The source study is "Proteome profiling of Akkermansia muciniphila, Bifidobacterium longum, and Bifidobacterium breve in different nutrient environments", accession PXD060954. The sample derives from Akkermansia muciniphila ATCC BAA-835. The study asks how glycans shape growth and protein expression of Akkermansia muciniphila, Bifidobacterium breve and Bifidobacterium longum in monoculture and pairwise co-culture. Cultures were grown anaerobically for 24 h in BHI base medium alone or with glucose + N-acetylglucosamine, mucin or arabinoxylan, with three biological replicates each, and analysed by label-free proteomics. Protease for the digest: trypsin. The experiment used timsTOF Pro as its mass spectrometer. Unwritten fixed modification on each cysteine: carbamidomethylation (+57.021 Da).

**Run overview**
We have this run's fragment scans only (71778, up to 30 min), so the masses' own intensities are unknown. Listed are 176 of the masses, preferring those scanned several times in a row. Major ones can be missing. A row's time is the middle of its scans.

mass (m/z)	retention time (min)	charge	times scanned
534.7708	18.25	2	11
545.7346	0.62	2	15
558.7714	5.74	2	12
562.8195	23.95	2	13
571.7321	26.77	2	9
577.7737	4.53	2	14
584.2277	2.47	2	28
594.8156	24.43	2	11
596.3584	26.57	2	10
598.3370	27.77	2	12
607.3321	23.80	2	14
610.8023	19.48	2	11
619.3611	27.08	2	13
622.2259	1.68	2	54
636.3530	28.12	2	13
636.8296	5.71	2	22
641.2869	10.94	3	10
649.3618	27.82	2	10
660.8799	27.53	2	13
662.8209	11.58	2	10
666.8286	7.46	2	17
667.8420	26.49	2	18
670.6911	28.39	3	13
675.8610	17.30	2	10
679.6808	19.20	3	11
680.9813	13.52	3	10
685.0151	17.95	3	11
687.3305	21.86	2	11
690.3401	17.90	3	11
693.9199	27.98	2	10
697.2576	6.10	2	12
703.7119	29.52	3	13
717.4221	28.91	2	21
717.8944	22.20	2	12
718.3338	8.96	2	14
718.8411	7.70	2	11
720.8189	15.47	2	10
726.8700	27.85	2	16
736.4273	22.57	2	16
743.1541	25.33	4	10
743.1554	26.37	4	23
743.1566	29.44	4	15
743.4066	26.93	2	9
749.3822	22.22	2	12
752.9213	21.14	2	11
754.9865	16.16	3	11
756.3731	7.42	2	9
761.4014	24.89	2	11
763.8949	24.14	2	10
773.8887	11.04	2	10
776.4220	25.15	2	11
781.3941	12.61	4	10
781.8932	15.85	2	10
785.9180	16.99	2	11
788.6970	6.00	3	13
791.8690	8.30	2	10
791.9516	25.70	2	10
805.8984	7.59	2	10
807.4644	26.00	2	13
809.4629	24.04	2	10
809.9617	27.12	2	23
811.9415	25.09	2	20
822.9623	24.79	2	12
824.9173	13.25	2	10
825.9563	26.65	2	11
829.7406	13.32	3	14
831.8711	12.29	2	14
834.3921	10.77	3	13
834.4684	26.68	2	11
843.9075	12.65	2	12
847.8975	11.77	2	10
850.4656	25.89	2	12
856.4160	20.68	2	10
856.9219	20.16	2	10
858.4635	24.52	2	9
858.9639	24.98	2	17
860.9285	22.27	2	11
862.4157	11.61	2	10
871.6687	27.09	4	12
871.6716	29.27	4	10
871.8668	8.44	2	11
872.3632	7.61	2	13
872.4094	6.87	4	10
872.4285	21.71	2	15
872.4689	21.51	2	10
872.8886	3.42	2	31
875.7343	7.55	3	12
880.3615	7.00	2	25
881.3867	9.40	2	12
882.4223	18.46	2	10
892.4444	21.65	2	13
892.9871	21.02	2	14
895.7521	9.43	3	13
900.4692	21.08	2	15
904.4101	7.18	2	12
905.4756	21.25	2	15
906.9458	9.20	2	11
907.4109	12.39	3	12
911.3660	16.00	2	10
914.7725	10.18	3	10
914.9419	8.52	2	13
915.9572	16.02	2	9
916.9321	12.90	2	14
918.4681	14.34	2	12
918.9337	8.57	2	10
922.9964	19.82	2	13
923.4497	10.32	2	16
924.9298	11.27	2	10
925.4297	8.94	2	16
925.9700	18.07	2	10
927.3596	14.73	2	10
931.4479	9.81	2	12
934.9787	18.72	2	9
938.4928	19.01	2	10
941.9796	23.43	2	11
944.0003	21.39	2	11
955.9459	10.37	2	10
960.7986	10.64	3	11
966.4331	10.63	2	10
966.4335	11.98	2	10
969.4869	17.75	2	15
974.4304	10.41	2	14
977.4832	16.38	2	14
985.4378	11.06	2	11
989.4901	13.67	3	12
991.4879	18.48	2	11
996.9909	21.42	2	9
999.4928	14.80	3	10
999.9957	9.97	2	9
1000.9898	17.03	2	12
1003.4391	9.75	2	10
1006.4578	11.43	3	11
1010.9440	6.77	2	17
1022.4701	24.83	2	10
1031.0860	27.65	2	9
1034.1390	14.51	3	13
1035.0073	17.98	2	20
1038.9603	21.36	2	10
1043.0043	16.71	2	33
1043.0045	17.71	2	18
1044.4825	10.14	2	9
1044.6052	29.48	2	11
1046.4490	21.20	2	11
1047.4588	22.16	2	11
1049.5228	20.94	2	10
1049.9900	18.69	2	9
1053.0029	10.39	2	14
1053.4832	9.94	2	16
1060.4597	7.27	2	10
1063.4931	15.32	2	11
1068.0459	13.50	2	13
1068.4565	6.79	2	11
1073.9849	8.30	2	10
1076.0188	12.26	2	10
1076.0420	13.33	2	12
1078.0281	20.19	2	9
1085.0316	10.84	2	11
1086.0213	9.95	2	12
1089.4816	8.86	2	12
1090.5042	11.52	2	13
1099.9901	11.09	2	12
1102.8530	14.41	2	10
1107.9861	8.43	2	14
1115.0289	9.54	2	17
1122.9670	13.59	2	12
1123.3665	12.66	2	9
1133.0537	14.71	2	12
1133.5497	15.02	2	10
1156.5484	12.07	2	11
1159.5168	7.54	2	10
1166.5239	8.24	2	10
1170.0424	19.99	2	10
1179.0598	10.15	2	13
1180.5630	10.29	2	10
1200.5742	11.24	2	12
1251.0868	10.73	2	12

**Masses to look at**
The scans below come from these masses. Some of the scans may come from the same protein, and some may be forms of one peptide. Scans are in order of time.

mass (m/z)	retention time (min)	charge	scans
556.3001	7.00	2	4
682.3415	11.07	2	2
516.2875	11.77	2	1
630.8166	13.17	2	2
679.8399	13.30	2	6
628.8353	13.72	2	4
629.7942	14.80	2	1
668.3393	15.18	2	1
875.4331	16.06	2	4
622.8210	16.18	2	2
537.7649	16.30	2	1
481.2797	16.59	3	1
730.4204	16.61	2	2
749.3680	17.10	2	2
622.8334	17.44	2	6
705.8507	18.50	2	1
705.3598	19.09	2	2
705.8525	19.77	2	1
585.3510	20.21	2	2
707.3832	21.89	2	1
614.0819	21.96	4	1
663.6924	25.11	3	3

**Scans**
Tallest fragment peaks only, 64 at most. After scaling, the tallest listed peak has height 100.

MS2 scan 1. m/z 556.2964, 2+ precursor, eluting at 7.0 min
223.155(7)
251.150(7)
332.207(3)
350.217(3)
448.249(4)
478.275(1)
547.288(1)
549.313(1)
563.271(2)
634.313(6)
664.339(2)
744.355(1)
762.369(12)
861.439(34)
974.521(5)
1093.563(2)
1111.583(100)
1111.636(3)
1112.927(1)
Match: HIVQADATTR
Estimated confidence: near certain
Other contenders: none in contention
Source protein: D-3-phosphoglycerate dehydrogenase (Amuc_0705, B2UQ07)
Matched peaks:
y4: 448.249
y5: 563.271
y6: 634.313
y7: 762.369
y8: 861.439
y9: 974.521
b2: 251.150
b3: 350.217
b4: 478.275
b5: 549.313
b6: 664.339
y7-H2O: 744.355
b3-H2O: 332.207
a2: 223.155
p-H2O^2: 547.288
p: 1111.583

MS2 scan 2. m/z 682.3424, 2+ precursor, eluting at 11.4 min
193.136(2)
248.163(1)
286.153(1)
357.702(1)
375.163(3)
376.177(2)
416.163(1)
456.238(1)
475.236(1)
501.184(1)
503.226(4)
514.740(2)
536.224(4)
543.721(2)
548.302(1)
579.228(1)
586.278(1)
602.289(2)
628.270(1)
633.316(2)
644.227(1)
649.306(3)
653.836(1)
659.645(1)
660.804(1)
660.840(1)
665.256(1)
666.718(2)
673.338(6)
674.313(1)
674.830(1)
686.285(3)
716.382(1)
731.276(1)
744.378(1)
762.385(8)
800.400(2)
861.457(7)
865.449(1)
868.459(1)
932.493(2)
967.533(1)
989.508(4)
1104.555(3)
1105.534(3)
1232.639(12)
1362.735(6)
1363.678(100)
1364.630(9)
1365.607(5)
Match: MKDGAVLINCSR
Estimated confidence: near certain
Other contenders: none in contention
Source protein: D-3-phosphoglycerate dehydrogenase (Amuc_0705, B2UQ07)
Matched peaks:
y4: 536.224
y5: 649.306
y6: 762.385
y7: 861.457
y8: 932.493
y9: 989.508
y10: 1104.555
y11: 1232.639
b3: 375.163
b5: 503.226
b6: 602.289
y6-H2O: 744.378
b11-H2O^2: 586.278
p-H2O^2: 673.338
p: 1363.678

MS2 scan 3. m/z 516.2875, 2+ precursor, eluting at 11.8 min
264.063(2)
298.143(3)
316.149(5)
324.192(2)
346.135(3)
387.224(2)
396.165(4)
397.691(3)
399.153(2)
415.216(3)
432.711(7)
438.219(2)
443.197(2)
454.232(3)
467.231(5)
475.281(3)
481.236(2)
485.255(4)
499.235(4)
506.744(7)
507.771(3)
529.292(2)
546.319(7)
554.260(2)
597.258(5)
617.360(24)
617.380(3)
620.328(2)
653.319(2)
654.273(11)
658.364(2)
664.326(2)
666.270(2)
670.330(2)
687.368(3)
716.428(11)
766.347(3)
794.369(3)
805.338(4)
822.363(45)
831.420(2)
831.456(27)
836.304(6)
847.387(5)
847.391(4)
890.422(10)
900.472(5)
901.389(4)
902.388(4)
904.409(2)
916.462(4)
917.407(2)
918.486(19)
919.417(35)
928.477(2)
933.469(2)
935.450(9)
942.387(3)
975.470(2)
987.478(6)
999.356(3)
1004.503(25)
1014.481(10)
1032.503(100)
Match: LSDVAANTLK
Estimated confidence: near certain
Other contenders: none in contention
Source protein: D-3-phosphoglycerate dehydrogenase (Amuc_0705, B2UQ07)
Matched peaks:
y4: 475.281
y5: 546.319
y6: 617.360
y7: 716.428
y8: 831.456
y9: 918.486
b3: 316.149
b4: 415.216
y5-NH3: 529.292
y9-H2O: 900.472
b7-H2O: 653.319
a4: 387.224
p-NH3^2: 507.771

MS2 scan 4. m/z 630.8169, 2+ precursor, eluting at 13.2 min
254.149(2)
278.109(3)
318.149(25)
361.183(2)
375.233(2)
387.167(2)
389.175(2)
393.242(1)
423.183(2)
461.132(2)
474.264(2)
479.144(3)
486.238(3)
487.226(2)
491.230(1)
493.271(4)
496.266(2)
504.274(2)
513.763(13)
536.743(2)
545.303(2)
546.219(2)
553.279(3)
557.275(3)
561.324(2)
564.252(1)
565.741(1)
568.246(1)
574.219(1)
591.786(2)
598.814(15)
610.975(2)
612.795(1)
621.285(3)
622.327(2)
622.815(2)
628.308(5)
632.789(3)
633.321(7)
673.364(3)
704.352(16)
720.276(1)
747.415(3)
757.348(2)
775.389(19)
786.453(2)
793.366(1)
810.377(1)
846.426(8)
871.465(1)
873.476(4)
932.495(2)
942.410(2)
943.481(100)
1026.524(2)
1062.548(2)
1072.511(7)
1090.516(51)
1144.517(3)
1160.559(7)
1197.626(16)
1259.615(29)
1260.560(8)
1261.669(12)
Match: GLM(ox)PAAAEESLR
Estimated confidence: near certain
Other contenders: none in contention
Source protein: D-3-phosphoglycerate dehydrogenase (Amuc_0705, B2UQ07)
Matched peaks:
y3: 375.233
y4: 504.274
y5: 633.321
y6: 704.352
y7: 775.389
y8: 846.426
y9: 943.481
y10: 1090.516
b3: 318.149
b5: 486.238
b6: 557.275
b7: 628.308
b8: 757.348
y10-H2O: 1072.511
b3-CH4SO: 254.149
b6-CH4SO: 493.271
p-CH4SO^2: 598.814
int M(ox)PAA: 387.167

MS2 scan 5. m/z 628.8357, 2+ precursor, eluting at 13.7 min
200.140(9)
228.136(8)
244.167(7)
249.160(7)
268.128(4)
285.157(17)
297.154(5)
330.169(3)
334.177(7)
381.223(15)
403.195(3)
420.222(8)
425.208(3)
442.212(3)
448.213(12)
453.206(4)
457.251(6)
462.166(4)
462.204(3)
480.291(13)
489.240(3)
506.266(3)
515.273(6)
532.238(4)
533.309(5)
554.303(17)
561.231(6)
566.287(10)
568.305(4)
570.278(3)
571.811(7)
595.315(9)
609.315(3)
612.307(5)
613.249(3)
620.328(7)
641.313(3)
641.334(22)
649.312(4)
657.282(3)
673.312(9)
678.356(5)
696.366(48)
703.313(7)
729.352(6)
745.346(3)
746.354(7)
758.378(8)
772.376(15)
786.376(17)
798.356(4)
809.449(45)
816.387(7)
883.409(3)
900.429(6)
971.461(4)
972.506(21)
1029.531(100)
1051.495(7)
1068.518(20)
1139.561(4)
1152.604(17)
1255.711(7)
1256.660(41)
Match: NIGYLTDVHPK
Estimated confidence: near certain
Other contenders: none in contention
Source protein: D-3-phosphoglycerate dehydrogenase (Amuc_0705, B2UQ07)
Matched peaks:
y2: 244.167
y3: 381.223
y4: 480.291
y5: 595.315
y6: 696.366
y7: 809.449
y8: 972.506
y9: 1029.531
y9^2: 515.273
y10^2: 571.811
b2: 228.136
b3: 285.157
b4: 448.213
y6-H2O: 678.356
y9-H2O^2: 506.266
b3-NH3: 268.128
a2: 200.140
a4: 420.222
p-NH3^2: 620.328
p: 1256.660
int IGY: 334.177
int TDVH: 453.206

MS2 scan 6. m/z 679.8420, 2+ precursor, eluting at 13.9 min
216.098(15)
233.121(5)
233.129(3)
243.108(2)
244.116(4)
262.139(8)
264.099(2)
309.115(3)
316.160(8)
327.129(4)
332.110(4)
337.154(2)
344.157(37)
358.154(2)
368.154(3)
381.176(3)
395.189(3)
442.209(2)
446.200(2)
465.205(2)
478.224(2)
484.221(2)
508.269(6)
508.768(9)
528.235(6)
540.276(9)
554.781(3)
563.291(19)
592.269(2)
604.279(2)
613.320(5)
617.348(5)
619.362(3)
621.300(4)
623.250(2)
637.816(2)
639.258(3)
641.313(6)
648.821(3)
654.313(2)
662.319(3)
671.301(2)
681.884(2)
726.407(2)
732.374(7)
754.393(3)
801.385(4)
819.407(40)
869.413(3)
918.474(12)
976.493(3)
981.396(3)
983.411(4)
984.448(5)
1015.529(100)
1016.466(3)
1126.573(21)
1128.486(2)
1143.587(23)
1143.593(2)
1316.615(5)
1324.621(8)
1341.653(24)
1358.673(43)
Match: TNQPVSDELLDK
Estimated confidence: near certain
Other contenders: none in contention
Source protein: D-3-phosphoglycerate dehydrogenase (Amuc_0705, B2UQ07)
Matched peaks:
y2: 262.139
y5: 617.348
y6: 732.374
y7: 819.407
y8: 918.474
y9: 1015.529
y9^2: 508.269
y10: 1143.587
b2: 216.098
b3: 344.157
b5: 540.276
y10-H2O^2: 563.291
b3-NH3: 327.129
a3: 316.160
p: 1358.673
int NQ: 243.108
int SDE: 332.110
int PVSDEL: 641.313

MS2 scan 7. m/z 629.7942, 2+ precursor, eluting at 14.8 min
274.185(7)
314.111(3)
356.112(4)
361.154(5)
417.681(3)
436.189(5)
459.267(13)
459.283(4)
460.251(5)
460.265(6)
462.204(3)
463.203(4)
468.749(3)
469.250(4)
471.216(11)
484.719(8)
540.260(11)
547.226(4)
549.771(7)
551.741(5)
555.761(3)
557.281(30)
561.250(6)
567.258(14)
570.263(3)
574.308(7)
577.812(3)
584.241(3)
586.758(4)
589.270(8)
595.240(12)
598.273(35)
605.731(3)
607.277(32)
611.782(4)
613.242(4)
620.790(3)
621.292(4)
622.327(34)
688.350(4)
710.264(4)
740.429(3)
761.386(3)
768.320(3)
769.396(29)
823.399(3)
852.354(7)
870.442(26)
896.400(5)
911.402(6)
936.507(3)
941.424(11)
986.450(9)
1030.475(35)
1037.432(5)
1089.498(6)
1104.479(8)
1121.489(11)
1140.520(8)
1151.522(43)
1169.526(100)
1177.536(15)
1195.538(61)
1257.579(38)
Match: VECTFYGNLR
Estimated confidence: very likely
Other contenders: none in contention
Source protein: D-3-phosphoglycerate dehydrogenase (Amuc_0705, B2UQ07)
Matched peaks:
y4: 459.267
y5: 622.327
y6: 769.396
y7: 870.442
y8: 1030.475
a3: 361.154
p-H2O^2: 620.790
p-H2O^2 M+1: 621.292

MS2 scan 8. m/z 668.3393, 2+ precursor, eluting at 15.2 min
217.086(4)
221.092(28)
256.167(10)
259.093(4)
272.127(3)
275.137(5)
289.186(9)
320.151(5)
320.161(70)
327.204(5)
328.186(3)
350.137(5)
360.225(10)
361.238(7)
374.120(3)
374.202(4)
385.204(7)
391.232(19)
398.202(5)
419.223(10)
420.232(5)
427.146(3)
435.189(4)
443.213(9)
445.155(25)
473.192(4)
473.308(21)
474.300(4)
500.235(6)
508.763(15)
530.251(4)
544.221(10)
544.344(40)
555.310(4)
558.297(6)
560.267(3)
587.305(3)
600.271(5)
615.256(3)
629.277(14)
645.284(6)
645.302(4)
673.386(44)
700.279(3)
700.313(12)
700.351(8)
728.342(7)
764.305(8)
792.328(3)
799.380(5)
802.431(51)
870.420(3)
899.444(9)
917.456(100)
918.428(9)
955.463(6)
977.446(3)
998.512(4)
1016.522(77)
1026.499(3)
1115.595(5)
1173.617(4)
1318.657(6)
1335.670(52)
Match: YGVVDEEALAAAK
Estimated confidence: near certain
Other contenders: none in contention
Source protein: D-3-phosphoglycerate dehydrogenase (Amuc_0705, B2UQ07)
Matched peaks:
y3: 289.186
y4: 360.225
y5: 473.308
y6: 544.344
y7: 673.386
y8: 802.431
y9: 917.456
y10: 1016.522
y10^2: 508.763
y11: 1115.595
y11^2: 558.297
b2: 221.092
b3: 320.161
b4: 419.223
b7: 792.328
y7-H2O^2: 328.186
y9-H2O: 899.444
y10-H2O: 998.512
b6-H2O: 645.284
a4: 391.232
p: 1335.670
int GVV: 256.167
int EE: 259.093
int ALAA: 327.204
int DEE: 374.120
int EALA: 385.204
int VVDE: 443.213
int DEEA: 445.155

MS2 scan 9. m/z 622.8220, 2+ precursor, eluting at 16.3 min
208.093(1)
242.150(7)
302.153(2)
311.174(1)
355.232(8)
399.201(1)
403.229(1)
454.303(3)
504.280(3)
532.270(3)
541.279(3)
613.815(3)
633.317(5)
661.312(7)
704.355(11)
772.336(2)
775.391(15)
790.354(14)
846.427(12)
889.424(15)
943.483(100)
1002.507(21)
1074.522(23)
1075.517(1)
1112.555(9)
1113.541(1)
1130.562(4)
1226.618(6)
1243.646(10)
Against scan 4, the neutral mass is about 15.99 Da lighter. The peaks in common include that scan's y4, y5, y6, y7, y8 and y9. Moved by the same mass: scan 4's b3 to 302.153, b6 to 541.279, y10 to 1074.522.
Match: GLMPAAAEESLR
Estimated confidence: very likely
Other contenders: none in contention
Source protein: D-3-phosphoglycerate dehydrogenase (Amuc_0705, B2UQ07)
Matched peaks:
y4: 504.280
y5: 633.317
y6: 704.355
y7: 775.391
y8: 846.427
y9: 943.483
y10: 1074.522
b3: 302.153
b4: 399.201
b6: 541.279
p-H2O^2: 613.815
y10 M+1: 1075.517

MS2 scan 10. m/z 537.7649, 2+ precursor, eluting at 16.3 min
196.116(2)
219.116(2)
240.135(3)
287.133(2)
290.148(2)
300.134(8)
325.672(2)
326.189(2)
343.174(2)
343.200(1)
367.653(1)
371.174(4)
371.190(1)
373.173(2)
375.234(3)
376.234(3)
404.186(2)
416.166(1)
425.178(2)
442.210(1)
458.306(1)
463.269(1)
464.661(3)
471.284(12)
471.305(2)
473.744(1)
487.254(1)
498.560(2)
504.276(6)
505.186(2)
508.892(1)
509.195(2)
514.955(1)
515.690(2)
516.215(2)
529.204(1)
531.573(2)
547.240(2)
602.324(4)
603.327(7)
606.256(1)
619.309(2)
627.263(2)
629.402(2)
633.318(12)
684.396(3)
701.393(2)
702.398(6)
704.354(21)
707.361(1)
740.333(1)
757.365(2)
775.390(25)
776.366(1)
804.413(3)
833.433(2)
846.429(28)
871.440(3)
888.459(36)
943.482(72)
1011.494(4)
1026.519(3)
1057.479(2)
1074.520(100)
Compared with scan 9, this peptide measures about 170.11 Da lighter. The peaks in common include scan 9's y4, y5, y6, y7, y8 and y9. Shifted by that mass: scan 9's b6 to 371.174 (b4 here).
Match: MPAAAEESLR
Estimated confidence: near certain
Other contenders: none in contention
Source protein: D-3-phosphoglycerate dehydrogenase (Amuc_0705, B2UQ07)
Matched peaks:
y3: 375.234
y4: 504.276
y5: 633.318
y6: 704.354
y7: 775.390
y8: 846.429
y9: 943.482
b3: 300.134
b4: 371.174
b5: 442.210
y4-NH3: 487.254
p: 1074.520
int PAA: 240.135

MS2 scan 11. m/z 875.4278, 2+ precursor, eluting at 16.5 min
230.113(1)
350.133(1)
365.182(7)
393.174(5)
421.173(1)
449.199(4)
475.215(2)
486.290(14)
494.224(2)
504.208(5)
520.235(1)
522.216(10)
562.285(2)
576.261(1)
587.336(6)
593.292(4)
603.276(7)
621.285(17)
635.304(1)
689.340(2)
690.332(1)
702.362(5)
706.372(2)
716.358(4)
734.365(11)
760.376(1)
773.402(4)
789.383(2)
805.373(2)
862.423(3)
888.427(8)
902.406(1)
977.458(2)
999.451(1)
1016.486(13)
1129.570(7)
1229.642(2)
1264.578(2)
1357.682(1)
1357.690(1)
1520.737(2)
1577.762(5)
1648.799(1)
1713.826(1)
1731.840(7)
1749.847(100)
Match: TAGYEVIQDADTPLEK
Estimated confidence: near certain
Other contenders: none in contention
Source protein: D-3-phosphoglycerate dehydrogenase (Amuc_0705, B2UQ07)
Matched peaks:
y4: 486.290
y5: 587.336
y6: 702.362
y7: 773.402
y8: 888.427
y9: 1016.486
y10: 1129.570
y12: 1357.682
y13: 1520.737
y14: 1577.762
y14^2: 789.383
y15: 1648.799
b3: 230.113
b4: 393.174
b5: 522.216
b6: 621.285
b7: 734.365
b8: 862.423
b9: 977.458
b12: 1264.578
y9-NH3: 999.451
b5-H2O: 504.208
b6-H2O: 603.276
b7-H2O: 716.358
a4: 365.182
a5: 494.224
a6: 593.292
a7: 706.372
p: 1749.847
int GYE: 350.133
int AGYE: 421.173
int GYEV: 449.199

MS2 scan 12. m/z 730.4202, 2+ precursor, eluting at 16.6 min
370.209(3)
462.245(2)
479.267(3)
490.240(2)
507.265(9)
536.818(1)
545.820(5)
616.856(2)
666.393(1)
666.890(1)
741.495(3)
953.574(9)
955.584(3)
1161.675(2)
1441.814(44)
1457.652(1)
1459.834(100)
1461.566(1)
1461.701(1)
Match: QVAAHPDAVALIVR
Estimated confidence: very likely
Other contenders: none in contention
Source protein: D-3-phosphoglycerate dehydrogenase (Amuc_0705, B2UQ07)
Matched peaks:
y7: 741.495
y9: 953.574
y10^2: 545.820
y11: 1161.675
y12^2: 616.856
y13^2: 666.393
b4: 370.209
b5: 507.265
y10-H2O^2: 536.818
b5-NH3: 490.240
a5: 479.267
p: 1459.834
y13^2 M+1: 666.890

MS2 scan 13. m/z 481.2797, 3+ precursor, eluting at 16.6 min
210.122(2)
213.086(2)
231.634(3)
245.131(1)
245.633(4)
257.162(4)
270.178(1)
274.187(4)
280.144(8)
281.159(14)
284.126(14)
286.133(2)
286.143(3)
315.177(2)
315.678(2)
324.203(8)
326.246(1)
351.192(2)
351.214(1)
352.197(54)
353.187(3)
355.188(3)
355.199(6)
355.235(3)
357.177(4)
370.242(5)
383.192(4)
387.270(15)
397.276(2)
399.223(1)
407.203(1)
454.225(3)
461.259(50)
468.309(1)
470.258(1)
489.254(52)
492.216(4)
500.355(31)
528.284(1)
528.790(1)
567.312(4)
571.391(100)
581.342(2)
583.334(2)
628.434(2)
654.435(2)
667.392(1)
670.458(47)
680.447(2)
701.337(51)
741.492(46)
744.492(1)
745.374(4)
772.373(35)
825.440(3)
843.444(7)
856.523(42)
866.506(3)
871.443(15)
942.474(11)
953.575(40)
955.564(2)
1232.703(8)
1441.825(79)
Match: unassigned

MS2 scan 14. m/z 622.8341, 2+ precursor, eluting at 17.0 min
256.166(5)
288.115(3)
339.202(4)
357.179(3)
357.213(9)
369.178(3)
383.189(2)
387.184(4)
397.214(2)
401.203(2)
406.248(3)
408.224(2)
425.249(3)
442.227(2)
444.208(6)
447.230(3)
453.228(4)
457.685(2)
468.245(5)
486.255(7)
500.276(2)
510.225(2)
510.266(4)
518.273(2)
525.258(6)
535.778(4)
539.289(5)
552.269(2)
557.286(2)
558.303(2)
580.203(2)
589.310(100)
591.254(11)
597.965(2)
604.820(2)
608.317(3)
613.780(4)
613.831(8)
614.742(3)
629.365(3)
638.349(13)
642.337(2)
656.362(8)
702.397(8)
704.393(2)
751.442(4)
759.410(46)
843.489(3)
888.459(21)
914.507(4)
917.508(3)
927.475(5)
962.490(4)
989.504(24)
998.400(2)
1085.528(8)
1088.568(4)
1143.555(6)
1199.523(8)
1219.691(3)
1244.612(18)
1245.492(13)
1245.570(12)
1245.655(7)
Match: GVVTEGIPMVSR
Estimated confidence: near certain
Other contenders: none in contention
Source protein: D-3-phosphoglycerate dehydrogenase (Amuc_0705, B2UQ07)
Matched peaks:
y5: 589.310
y6: 702.397
y7: 759.410
y8: 888.459
y9: 989.504
y10: 1088.568
b3: 256.166
b4: 357.213
b5: 486.255
b7: 656.362
y10-H2O^2: 535.778
b4-H2O: 339.202
b5-H2O: 468.245
b6-H2O: 525.258
b7-H2O: 638.349
p-H2O^2: 613.831
int VTEG: 387.184
int TEGI: 401.203

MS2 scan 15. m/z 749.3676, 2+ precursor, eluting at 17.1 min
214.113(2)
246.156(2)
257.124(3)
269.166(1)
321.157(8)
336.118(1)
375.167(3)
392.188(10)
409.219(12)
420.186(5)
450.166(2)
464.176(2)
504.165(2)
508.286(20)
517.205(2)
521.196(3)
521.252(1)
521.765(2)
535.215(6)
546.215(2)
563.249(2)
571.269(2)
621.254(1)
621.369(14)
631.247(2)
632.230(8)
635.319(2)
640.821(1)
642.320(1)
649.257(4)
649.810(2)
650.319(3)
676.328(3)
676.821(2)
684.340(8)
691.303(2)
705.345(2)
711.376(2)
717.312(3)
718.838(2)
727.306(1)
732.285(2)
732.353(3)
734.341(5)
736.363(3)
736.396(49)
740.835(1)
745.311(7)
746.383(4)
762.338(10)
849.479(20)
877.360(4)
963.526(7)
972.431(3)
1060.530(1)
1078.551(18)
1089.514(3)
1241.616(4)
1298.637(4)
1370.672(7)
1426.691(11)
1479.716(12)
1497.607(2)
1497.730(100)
Match: AGAGYDNIDIVYAR
Estimated confidence: near certain
Other contenders: none in contention
Source protein: D-3-phosphoglycerate dehydrogenase (Amuc_0705, B2UQ07)
Matched peaks:
y2: 246.156
y3: 409.219
y4: 508.286
y5: 621.369
y6: 736.396
y7: 849.479
y8: 963.526
y9: 1078.551
y10: 1241.616
y11: 1298.637
y13: 1426.691
b4: 257.124
b5: 420.186
b6: 535.215
b7: 649.257
b8: 762.338
b9: 877.360
b11: 1089.514
y3-NH3: 392.188
y9-H2O: 1060.530
y11-H2O^2: 640.821
y12-H2O^2: 676.328
y12-NH3^2: 676.821
y13-NH3^2: 705.345
b6-H2O: 517.205
b7-H2O: 631.247
b7-NH3: 632.230
b8-NH3: 745.311
b10-H2O: 972.431
a8: 734.341
p: 1497.730
int GYD: 336.118

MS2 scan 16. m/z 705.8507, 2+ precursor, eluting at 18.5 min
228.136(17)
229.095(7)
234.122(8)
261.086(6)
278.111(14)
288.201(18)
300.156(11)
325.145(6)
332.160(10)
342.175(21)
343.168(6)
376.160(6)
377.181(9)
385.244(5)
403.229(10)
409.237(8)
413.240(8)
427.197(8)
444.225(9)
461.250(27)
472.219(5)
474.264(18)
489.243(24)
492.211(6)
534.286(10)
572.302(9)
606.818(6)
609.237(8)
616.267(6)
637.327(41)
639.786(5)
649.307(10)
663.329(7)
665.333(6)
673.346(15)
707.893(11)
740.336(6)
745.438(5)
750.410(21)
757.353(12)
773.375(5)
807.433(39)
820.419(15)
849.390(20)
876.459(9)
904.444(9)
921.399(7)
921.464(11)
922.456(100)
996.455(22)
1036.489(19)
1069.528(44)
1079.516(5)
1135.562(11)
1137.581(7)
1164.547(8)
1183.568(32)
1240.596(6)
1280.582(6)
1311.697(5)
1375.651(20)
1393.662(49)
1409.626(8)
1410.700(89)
Match: LNNFN(deam)GLYADLR
Estimated confidence: near certain
Other contenders: none in contention
Source protein: D-3-phosphoglycerate dehydrogenase (Amuc_0705, B2UQ07)
Matched peaks:
y2: 288.201
y3: 403.229
y4: 474.264
y5: 637.327
y6: 750.410
y7: 807.433
y8: 922.456
y9: 1069.528
y10: 1183.568
y11^2: 649.307
b2: 228.136
b3: 342.175
b4: 489.243
y8-H2O: 904.444
y11-NH3: 1280.582
b3-NH3: 325.145
b4-NH3: 472.219
b7-NH3: 757.353
a4: 461.250
p: 1410.700
int ADL: 300.156
int NNF: 376.160

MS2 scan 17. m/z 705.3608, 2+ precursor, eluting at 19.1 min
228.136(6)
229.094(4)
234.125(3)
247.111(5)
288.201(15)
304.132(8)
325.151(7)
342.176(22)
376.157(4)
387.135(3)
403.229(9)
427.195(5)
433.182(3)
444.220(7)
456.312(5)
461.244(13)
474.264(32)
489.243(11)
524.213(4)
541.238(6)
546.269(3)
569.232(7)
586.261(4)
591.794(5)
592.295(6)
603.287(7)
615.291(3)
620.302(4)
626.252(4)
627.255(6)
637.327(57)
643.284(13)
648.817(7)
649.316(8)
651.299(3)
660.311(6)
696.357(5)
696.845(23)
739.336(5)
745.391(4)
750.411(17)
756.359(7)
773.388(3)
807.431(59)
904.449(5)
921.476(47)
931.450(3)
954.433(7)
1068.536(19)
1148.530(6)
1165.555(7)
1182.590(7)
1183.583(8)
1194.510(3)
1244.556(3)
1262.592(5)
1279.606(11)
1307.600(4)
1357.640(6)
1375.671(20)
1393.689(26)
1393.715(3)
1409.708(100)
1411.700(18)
Compared with scan 16, the neutral mass is about 0.98 Da lighter. Shared peaks include that scan's b3, b4, y2, y3, y4, y5, y6 and y7. Shifted by that mass, divided by the ion's charge: scan 16's y8 to 921.476, y9 to 1068.536, y10 to 1182.590, y11^2 to 648.817.
Match: LNNFNGLYADLR
Estimated confidence: near certain
Other contenders: none in contention
Source protein: D-3-phosphoglycerate dehydrogenase (Amuc_0705, B2UQ07)
Matched peaks:
y2: 288.201
y3: 403.229
y4: 474.264
y5: 637.327
y6: 750.411
y7: 807.431
y8: 921.476
y8^2: 461.244
y9: 1068.536
y10: 1182.590
y10^2: 591.794
y11^2: 648.817
b2: 228.136
b3: 342.176
b4: 489.243
b5: 603.287
b6: 660.311
b7: 773.388
y5-NH3: 620.302
y8-NH3: 904.449
y10-NH3: 1165.555
y11-NH3: 1279.606
b3-NH3: 325.151
b5-NH3: 586.261
b6-NH3: 643.284
b7-NH3: 756.359
a7: 745.391
p-H2O^2: 696.357
p-NH3^2: 696.845
p: 1409.708
int NN: 229.094
int NNF: 376.157
int NFNG: 433.182
y10^2 M+1: 592.295
y11^2 M+1: 649.316

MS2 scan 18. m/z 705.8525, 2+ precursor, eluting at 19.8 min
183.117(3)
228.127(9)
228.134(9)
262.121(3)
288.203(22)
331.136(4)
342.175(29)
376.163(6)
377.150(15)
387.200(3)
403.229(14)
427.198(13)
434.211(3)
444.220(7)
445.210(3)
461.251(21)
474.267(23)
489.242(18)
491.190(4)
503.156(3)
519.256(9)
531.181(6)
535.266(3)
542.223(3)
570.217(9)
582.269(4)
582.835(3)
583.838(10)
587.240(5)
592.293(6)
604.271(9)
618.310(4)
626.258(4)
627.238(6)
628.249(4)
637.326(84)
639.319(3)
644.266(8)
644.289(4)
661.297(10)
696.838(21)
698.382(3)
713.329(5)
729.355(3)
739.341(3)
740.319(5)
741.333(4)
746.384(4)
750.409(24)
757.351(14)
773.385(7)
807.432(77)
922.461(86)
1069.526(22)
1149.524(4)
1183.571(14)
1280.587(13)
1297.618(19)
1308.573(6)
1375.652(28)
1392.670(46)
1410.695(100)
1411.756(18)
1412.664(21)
The same precursor as scan 16. Shared peaks include scan 16's y3, y4, y5, y6, y7, y8, y9 and y10.
Match: LNNFN(deam)GLYADLR
Estimated confidence: near certain
Other contenders: none in contention
Source protein: D-3-phosphoglycerate dehydrogenase (Amuc_0705, B2UQ07)
Matched peaks:
y2: 288.203
y3: 403.229
y4: 474.267
y5: 637.326
y6: 750.409
y7: 807.432
y8: 922.461
y9: 1069.526
y9^2: 535.266
y10: 1183.571
y10^2: 592.293
y11: 1297.618
b2: 228.134
b3: 342.175
b4: 489.242
b5: 604.271
b6: 661.297
y11-NH3: 1280.587
b5-NH3: 587.240
b6-NH3: 644.266
b7-NH3: 757.351
a4: 461.251
p-H2O^2: 696.838
p: 1410.695
int NNF: 376.163
int NNFN(deam): 491.190

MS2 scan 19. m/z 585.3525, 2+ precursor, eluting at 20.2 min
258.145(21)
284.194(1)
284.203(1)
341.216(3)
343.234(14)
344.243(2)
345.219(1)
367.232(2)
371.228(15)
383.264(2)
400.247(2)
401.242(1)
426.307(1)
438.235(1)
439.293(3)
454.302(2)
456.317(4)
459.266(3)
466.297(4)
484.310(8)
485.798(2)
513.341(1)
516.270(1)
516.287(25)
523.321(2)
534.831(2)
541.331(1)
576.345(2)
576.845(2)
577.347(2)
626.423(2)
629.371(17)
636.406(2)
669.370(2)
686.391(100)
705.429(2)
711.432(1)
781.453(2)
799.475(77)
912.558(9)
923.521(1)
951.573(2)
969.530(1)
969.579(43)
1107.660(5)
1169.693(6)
Match: TVGIIGLGNIGR
Estimated confidence: near certain
Other contenders: none in contention
Source protein: D-3-phosphoglycerate dehydrogenase (Amuc_0705, B2UQ07)
Matched peaks:
y3: 345.219
y4: 459.266
y5: 516.287
y6: 629.371
y7: 686.391
y8: 799.475
y8^2: 400.247
y9: 912.558
y10: 969.579
y11^2: 534.831
b3: 258.145
b4: 371.228
b5: 484.310
b6: 541.331
b8: 711.432
y7-NH3: 669.370
b5-H2O: 466.297
b6-H2O: 523.321
b7-H2O: 636.406
a4: 343.234
a5: 456.317
a6: 513.341
p-H2O^2: 576.345
p-NH3^2: 576.845
p: 1169.693
int GII: 284.194
int GIIG: 341.216
int VGII: 383.264
p-NH3^2 M+1: 577.347

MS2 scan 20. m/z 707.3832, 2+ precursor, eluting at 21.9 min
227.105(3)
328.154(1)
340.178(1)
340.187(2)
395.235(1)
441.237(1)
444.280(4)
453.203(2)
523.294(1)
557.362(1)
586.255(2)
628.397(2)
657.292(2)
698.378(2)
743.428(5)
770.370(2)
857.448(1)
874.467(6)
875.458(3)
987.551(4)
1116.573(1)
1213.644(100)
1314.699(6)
Match: VTPEIMDALPSLK
Estimated confidence: near certain
Other contenders: none in contention
Source protein: D-3-phosphoglycerate dehydrogenase (Amuc_0705, B2UQ07)
Matched peaks:
y4: 444.280
y5: 557.362
y6: 628.397
y7: 743.428
y8: 874.467
y9: 987.551
y11: 1213.644
y12: 1314.699
y8-NH3: 857.448
p-H2O^2: 698.378
int PEI: 340.187
int PEIMD: 586.255
int PEIMDA: 657.292

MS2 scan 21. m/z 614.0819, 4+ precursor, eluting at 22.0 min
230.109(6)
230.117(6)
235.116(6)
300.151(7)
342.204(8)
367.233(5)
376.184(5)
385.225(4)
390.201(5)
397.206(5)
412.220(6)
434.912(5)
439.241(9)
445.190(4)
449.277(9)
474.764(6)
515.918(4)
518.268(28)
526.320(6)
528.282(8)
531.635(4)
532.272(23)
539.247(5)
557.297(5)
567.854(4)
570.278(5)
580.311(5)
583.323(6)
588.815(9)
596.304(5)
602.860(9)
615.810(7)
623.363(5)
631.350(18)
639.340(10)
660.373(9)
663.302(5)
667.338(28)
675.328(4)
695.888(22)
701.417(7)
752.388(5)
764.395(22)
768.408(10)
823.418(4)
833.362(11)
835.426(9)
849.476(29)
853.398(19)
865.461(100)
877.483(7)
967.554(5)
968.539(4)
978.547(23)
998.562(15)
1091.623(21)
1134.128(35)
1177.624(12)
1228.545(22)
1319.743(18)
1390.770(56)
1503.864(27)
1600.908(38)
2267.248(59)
Match: DAPGEKPSAPIADLILPHLGANTR
Estimated confidence: near certain
Other contenders: none in contention
Source protein: D-3-phosphoglycerate dehydrogenase (Amuc_0705, B2UQ07)
Matched peaks:
y5: 518.268
y6: 631.350
y7: 768.408
y8: 865.461
y9: 978.547
y10: 1091.623
y11^2: 602.860
y12: 1319.743
y12^2: 660.373
y13: 1390.770
y13^2: 695.888
y14: 1503.864
y15: 1600.908
y22: 2267.248
y22^2: 1134.128
b9: 853.398
b11^2: 532.272
b19^2: 968.539
int PH: 235.116
int DLI: 342.204
int PIAD: 397.206
int PGEK: 412.220
int PGEKPS: 596.304

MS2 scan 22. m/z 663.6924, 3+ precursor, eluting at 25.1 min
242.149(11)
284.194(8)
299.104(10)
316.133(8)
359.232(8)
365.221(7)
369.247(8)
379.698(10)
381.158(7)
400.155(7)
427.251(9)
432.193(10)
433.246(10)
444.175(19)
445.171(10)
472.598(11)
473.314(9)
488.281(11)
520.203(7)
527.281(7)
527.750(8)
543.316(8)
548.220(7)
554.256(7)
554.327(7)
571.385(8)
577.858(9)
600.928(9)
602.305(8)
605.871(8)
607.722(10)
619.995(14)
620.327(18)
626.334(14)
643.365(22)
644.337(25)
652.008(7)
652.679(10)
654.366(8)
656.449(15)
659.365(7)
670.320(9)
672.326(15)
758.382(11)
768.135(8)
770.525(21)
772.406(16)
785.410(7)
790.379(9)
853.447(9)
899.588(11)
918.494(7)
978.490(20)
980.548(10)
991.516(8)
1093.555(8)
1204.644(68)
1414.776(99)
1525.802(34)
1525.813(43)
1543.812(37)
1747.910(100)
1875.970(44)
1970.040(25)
Match: LQGFEPILLGYDHFLAR
Estimated confidence: near certain
Other contenders: none in contention
Source protein: D-3-phosphoglycerate dehydrogenase (Amuc_0705, B2UQ07)
Matched peaks:
y3: 359.232
y5: 643.365
y6: 758.382
y6^2: 379.698
y8: 978.490
y10: 1204.644
y11^2: 659.365
y12: 1414.776
y13: 1543.812
y13^2: 772.406
y15: 1747.910
y16: 1875.970
b2: 242.149
b6: 672.326
b7: 785.410
y5-NH3: 626.334
y13-H2O: 1525.813
a6: 644.337
int LLG: 284.194

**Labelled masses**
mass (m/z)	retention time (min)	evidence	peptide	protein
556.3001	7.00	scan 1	HIVQADATTR	D-3-phosphoglycerate dehydrogenase (B2UQ07)
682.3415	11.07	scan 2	MKDGAVLINCSR	D-3-phosphoglycerate dehydrogenase (B2UQ07)
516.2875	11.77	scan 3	LSDVAANTLK	D-3-phosphoglycerate dehydrogenase (B2UQ07)
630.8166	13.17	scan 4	GLM(ox)PAAAEESLR	D-3-phosphoglycerate dehydrogenase (B2UQ07)
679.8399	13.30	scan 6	TNQPVSDELLDK	D-3-phosphoglycerate dehydrogenase (B2UQ07)
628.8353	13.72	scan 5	NIGYLTDVHPK	D-3-phosphoglycerate dehydrogenase (B2UQ07)
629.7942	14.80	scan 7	VECTFYGNLR	D-3-phosphoglycerate dehydrogenase (B2UQ07)
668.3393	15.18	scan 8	YGVVDEEALAAAK	D-3-phosphoglycerate dehydrogenase (B2UQ07)
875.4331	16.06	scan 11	TAGYEVIQDADTPLEK	D-3-phosphoglycerate dehydrogenase (B2UQ07)
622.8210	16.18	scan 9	GLMPAAAEESLR	D-3-phosphoglycerate dehydrogenase (B2UQ07)
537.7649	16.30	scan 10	MPAAAEESLR	D-3-phosphoglycerate dehydrogenase (B2UQ07)
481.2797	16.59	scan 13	unassigned	-
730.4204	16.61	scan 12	QVAAHPDAVALIVR	D-3-phosphoglycerate dehydrogenase (B2UQ07)
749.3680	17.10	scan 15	AGAGYDNIDIVYAR	D-3-phosphoglycerate dehydrogenase (B2UQ07)
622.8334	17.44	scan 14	GVVTEGIPMVSR	D-3-phosphoglycerate dehydrogenase (B2UQ07)
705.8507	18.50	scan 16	LNNFN(deam)GLYADLR	D-3-phosphoglycerate dehydrogenase (B2UQ07)
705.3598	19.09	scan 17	LNNFNGLYADLR	D-3-phosphoglycerate dehydrogenase (B2UQ07)
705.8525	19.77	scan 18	LNNFN(deam)GLYADLR	D-3-phosphoglycerate dehydrogenase (B2UQ07)
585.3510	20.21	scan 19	TVGIIGLGNIGR	D-3-phosphoglycerate dehydrogenase (B2UQ07)
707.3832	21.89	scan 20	VTPEIMDALPSLK	D-3-phosphoglycerate dehydrogenase (B2UQ07)
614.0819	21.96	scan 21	DAPGEKPSAPIADLILPHLGANTR	D-3-phosphoglycerate dehydrogenase (B2UQ07)
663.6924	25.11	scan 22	LQGFEPILLGYDHFLAR	D-3-phosphoglycerate dehydrogenase (B2UQ07)

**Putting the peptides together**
- Scans 1, 2, 3, 4, 5, 6, 7, 8, 9, 10, 11, 12, 14, 15, 16, 17, 18, 19, 20, 21 and 22: 18 peptides of D-3-phosphoglycerate dehydrogenase (Amuc_0705, B2UQ07). These scans cover residues 10-49, 53-65, 70-83, 114-123, 141-152, 158-174, 219-243, 248-282, 344-353, 374-385, 425-448 and 497-508 of its 523 residues.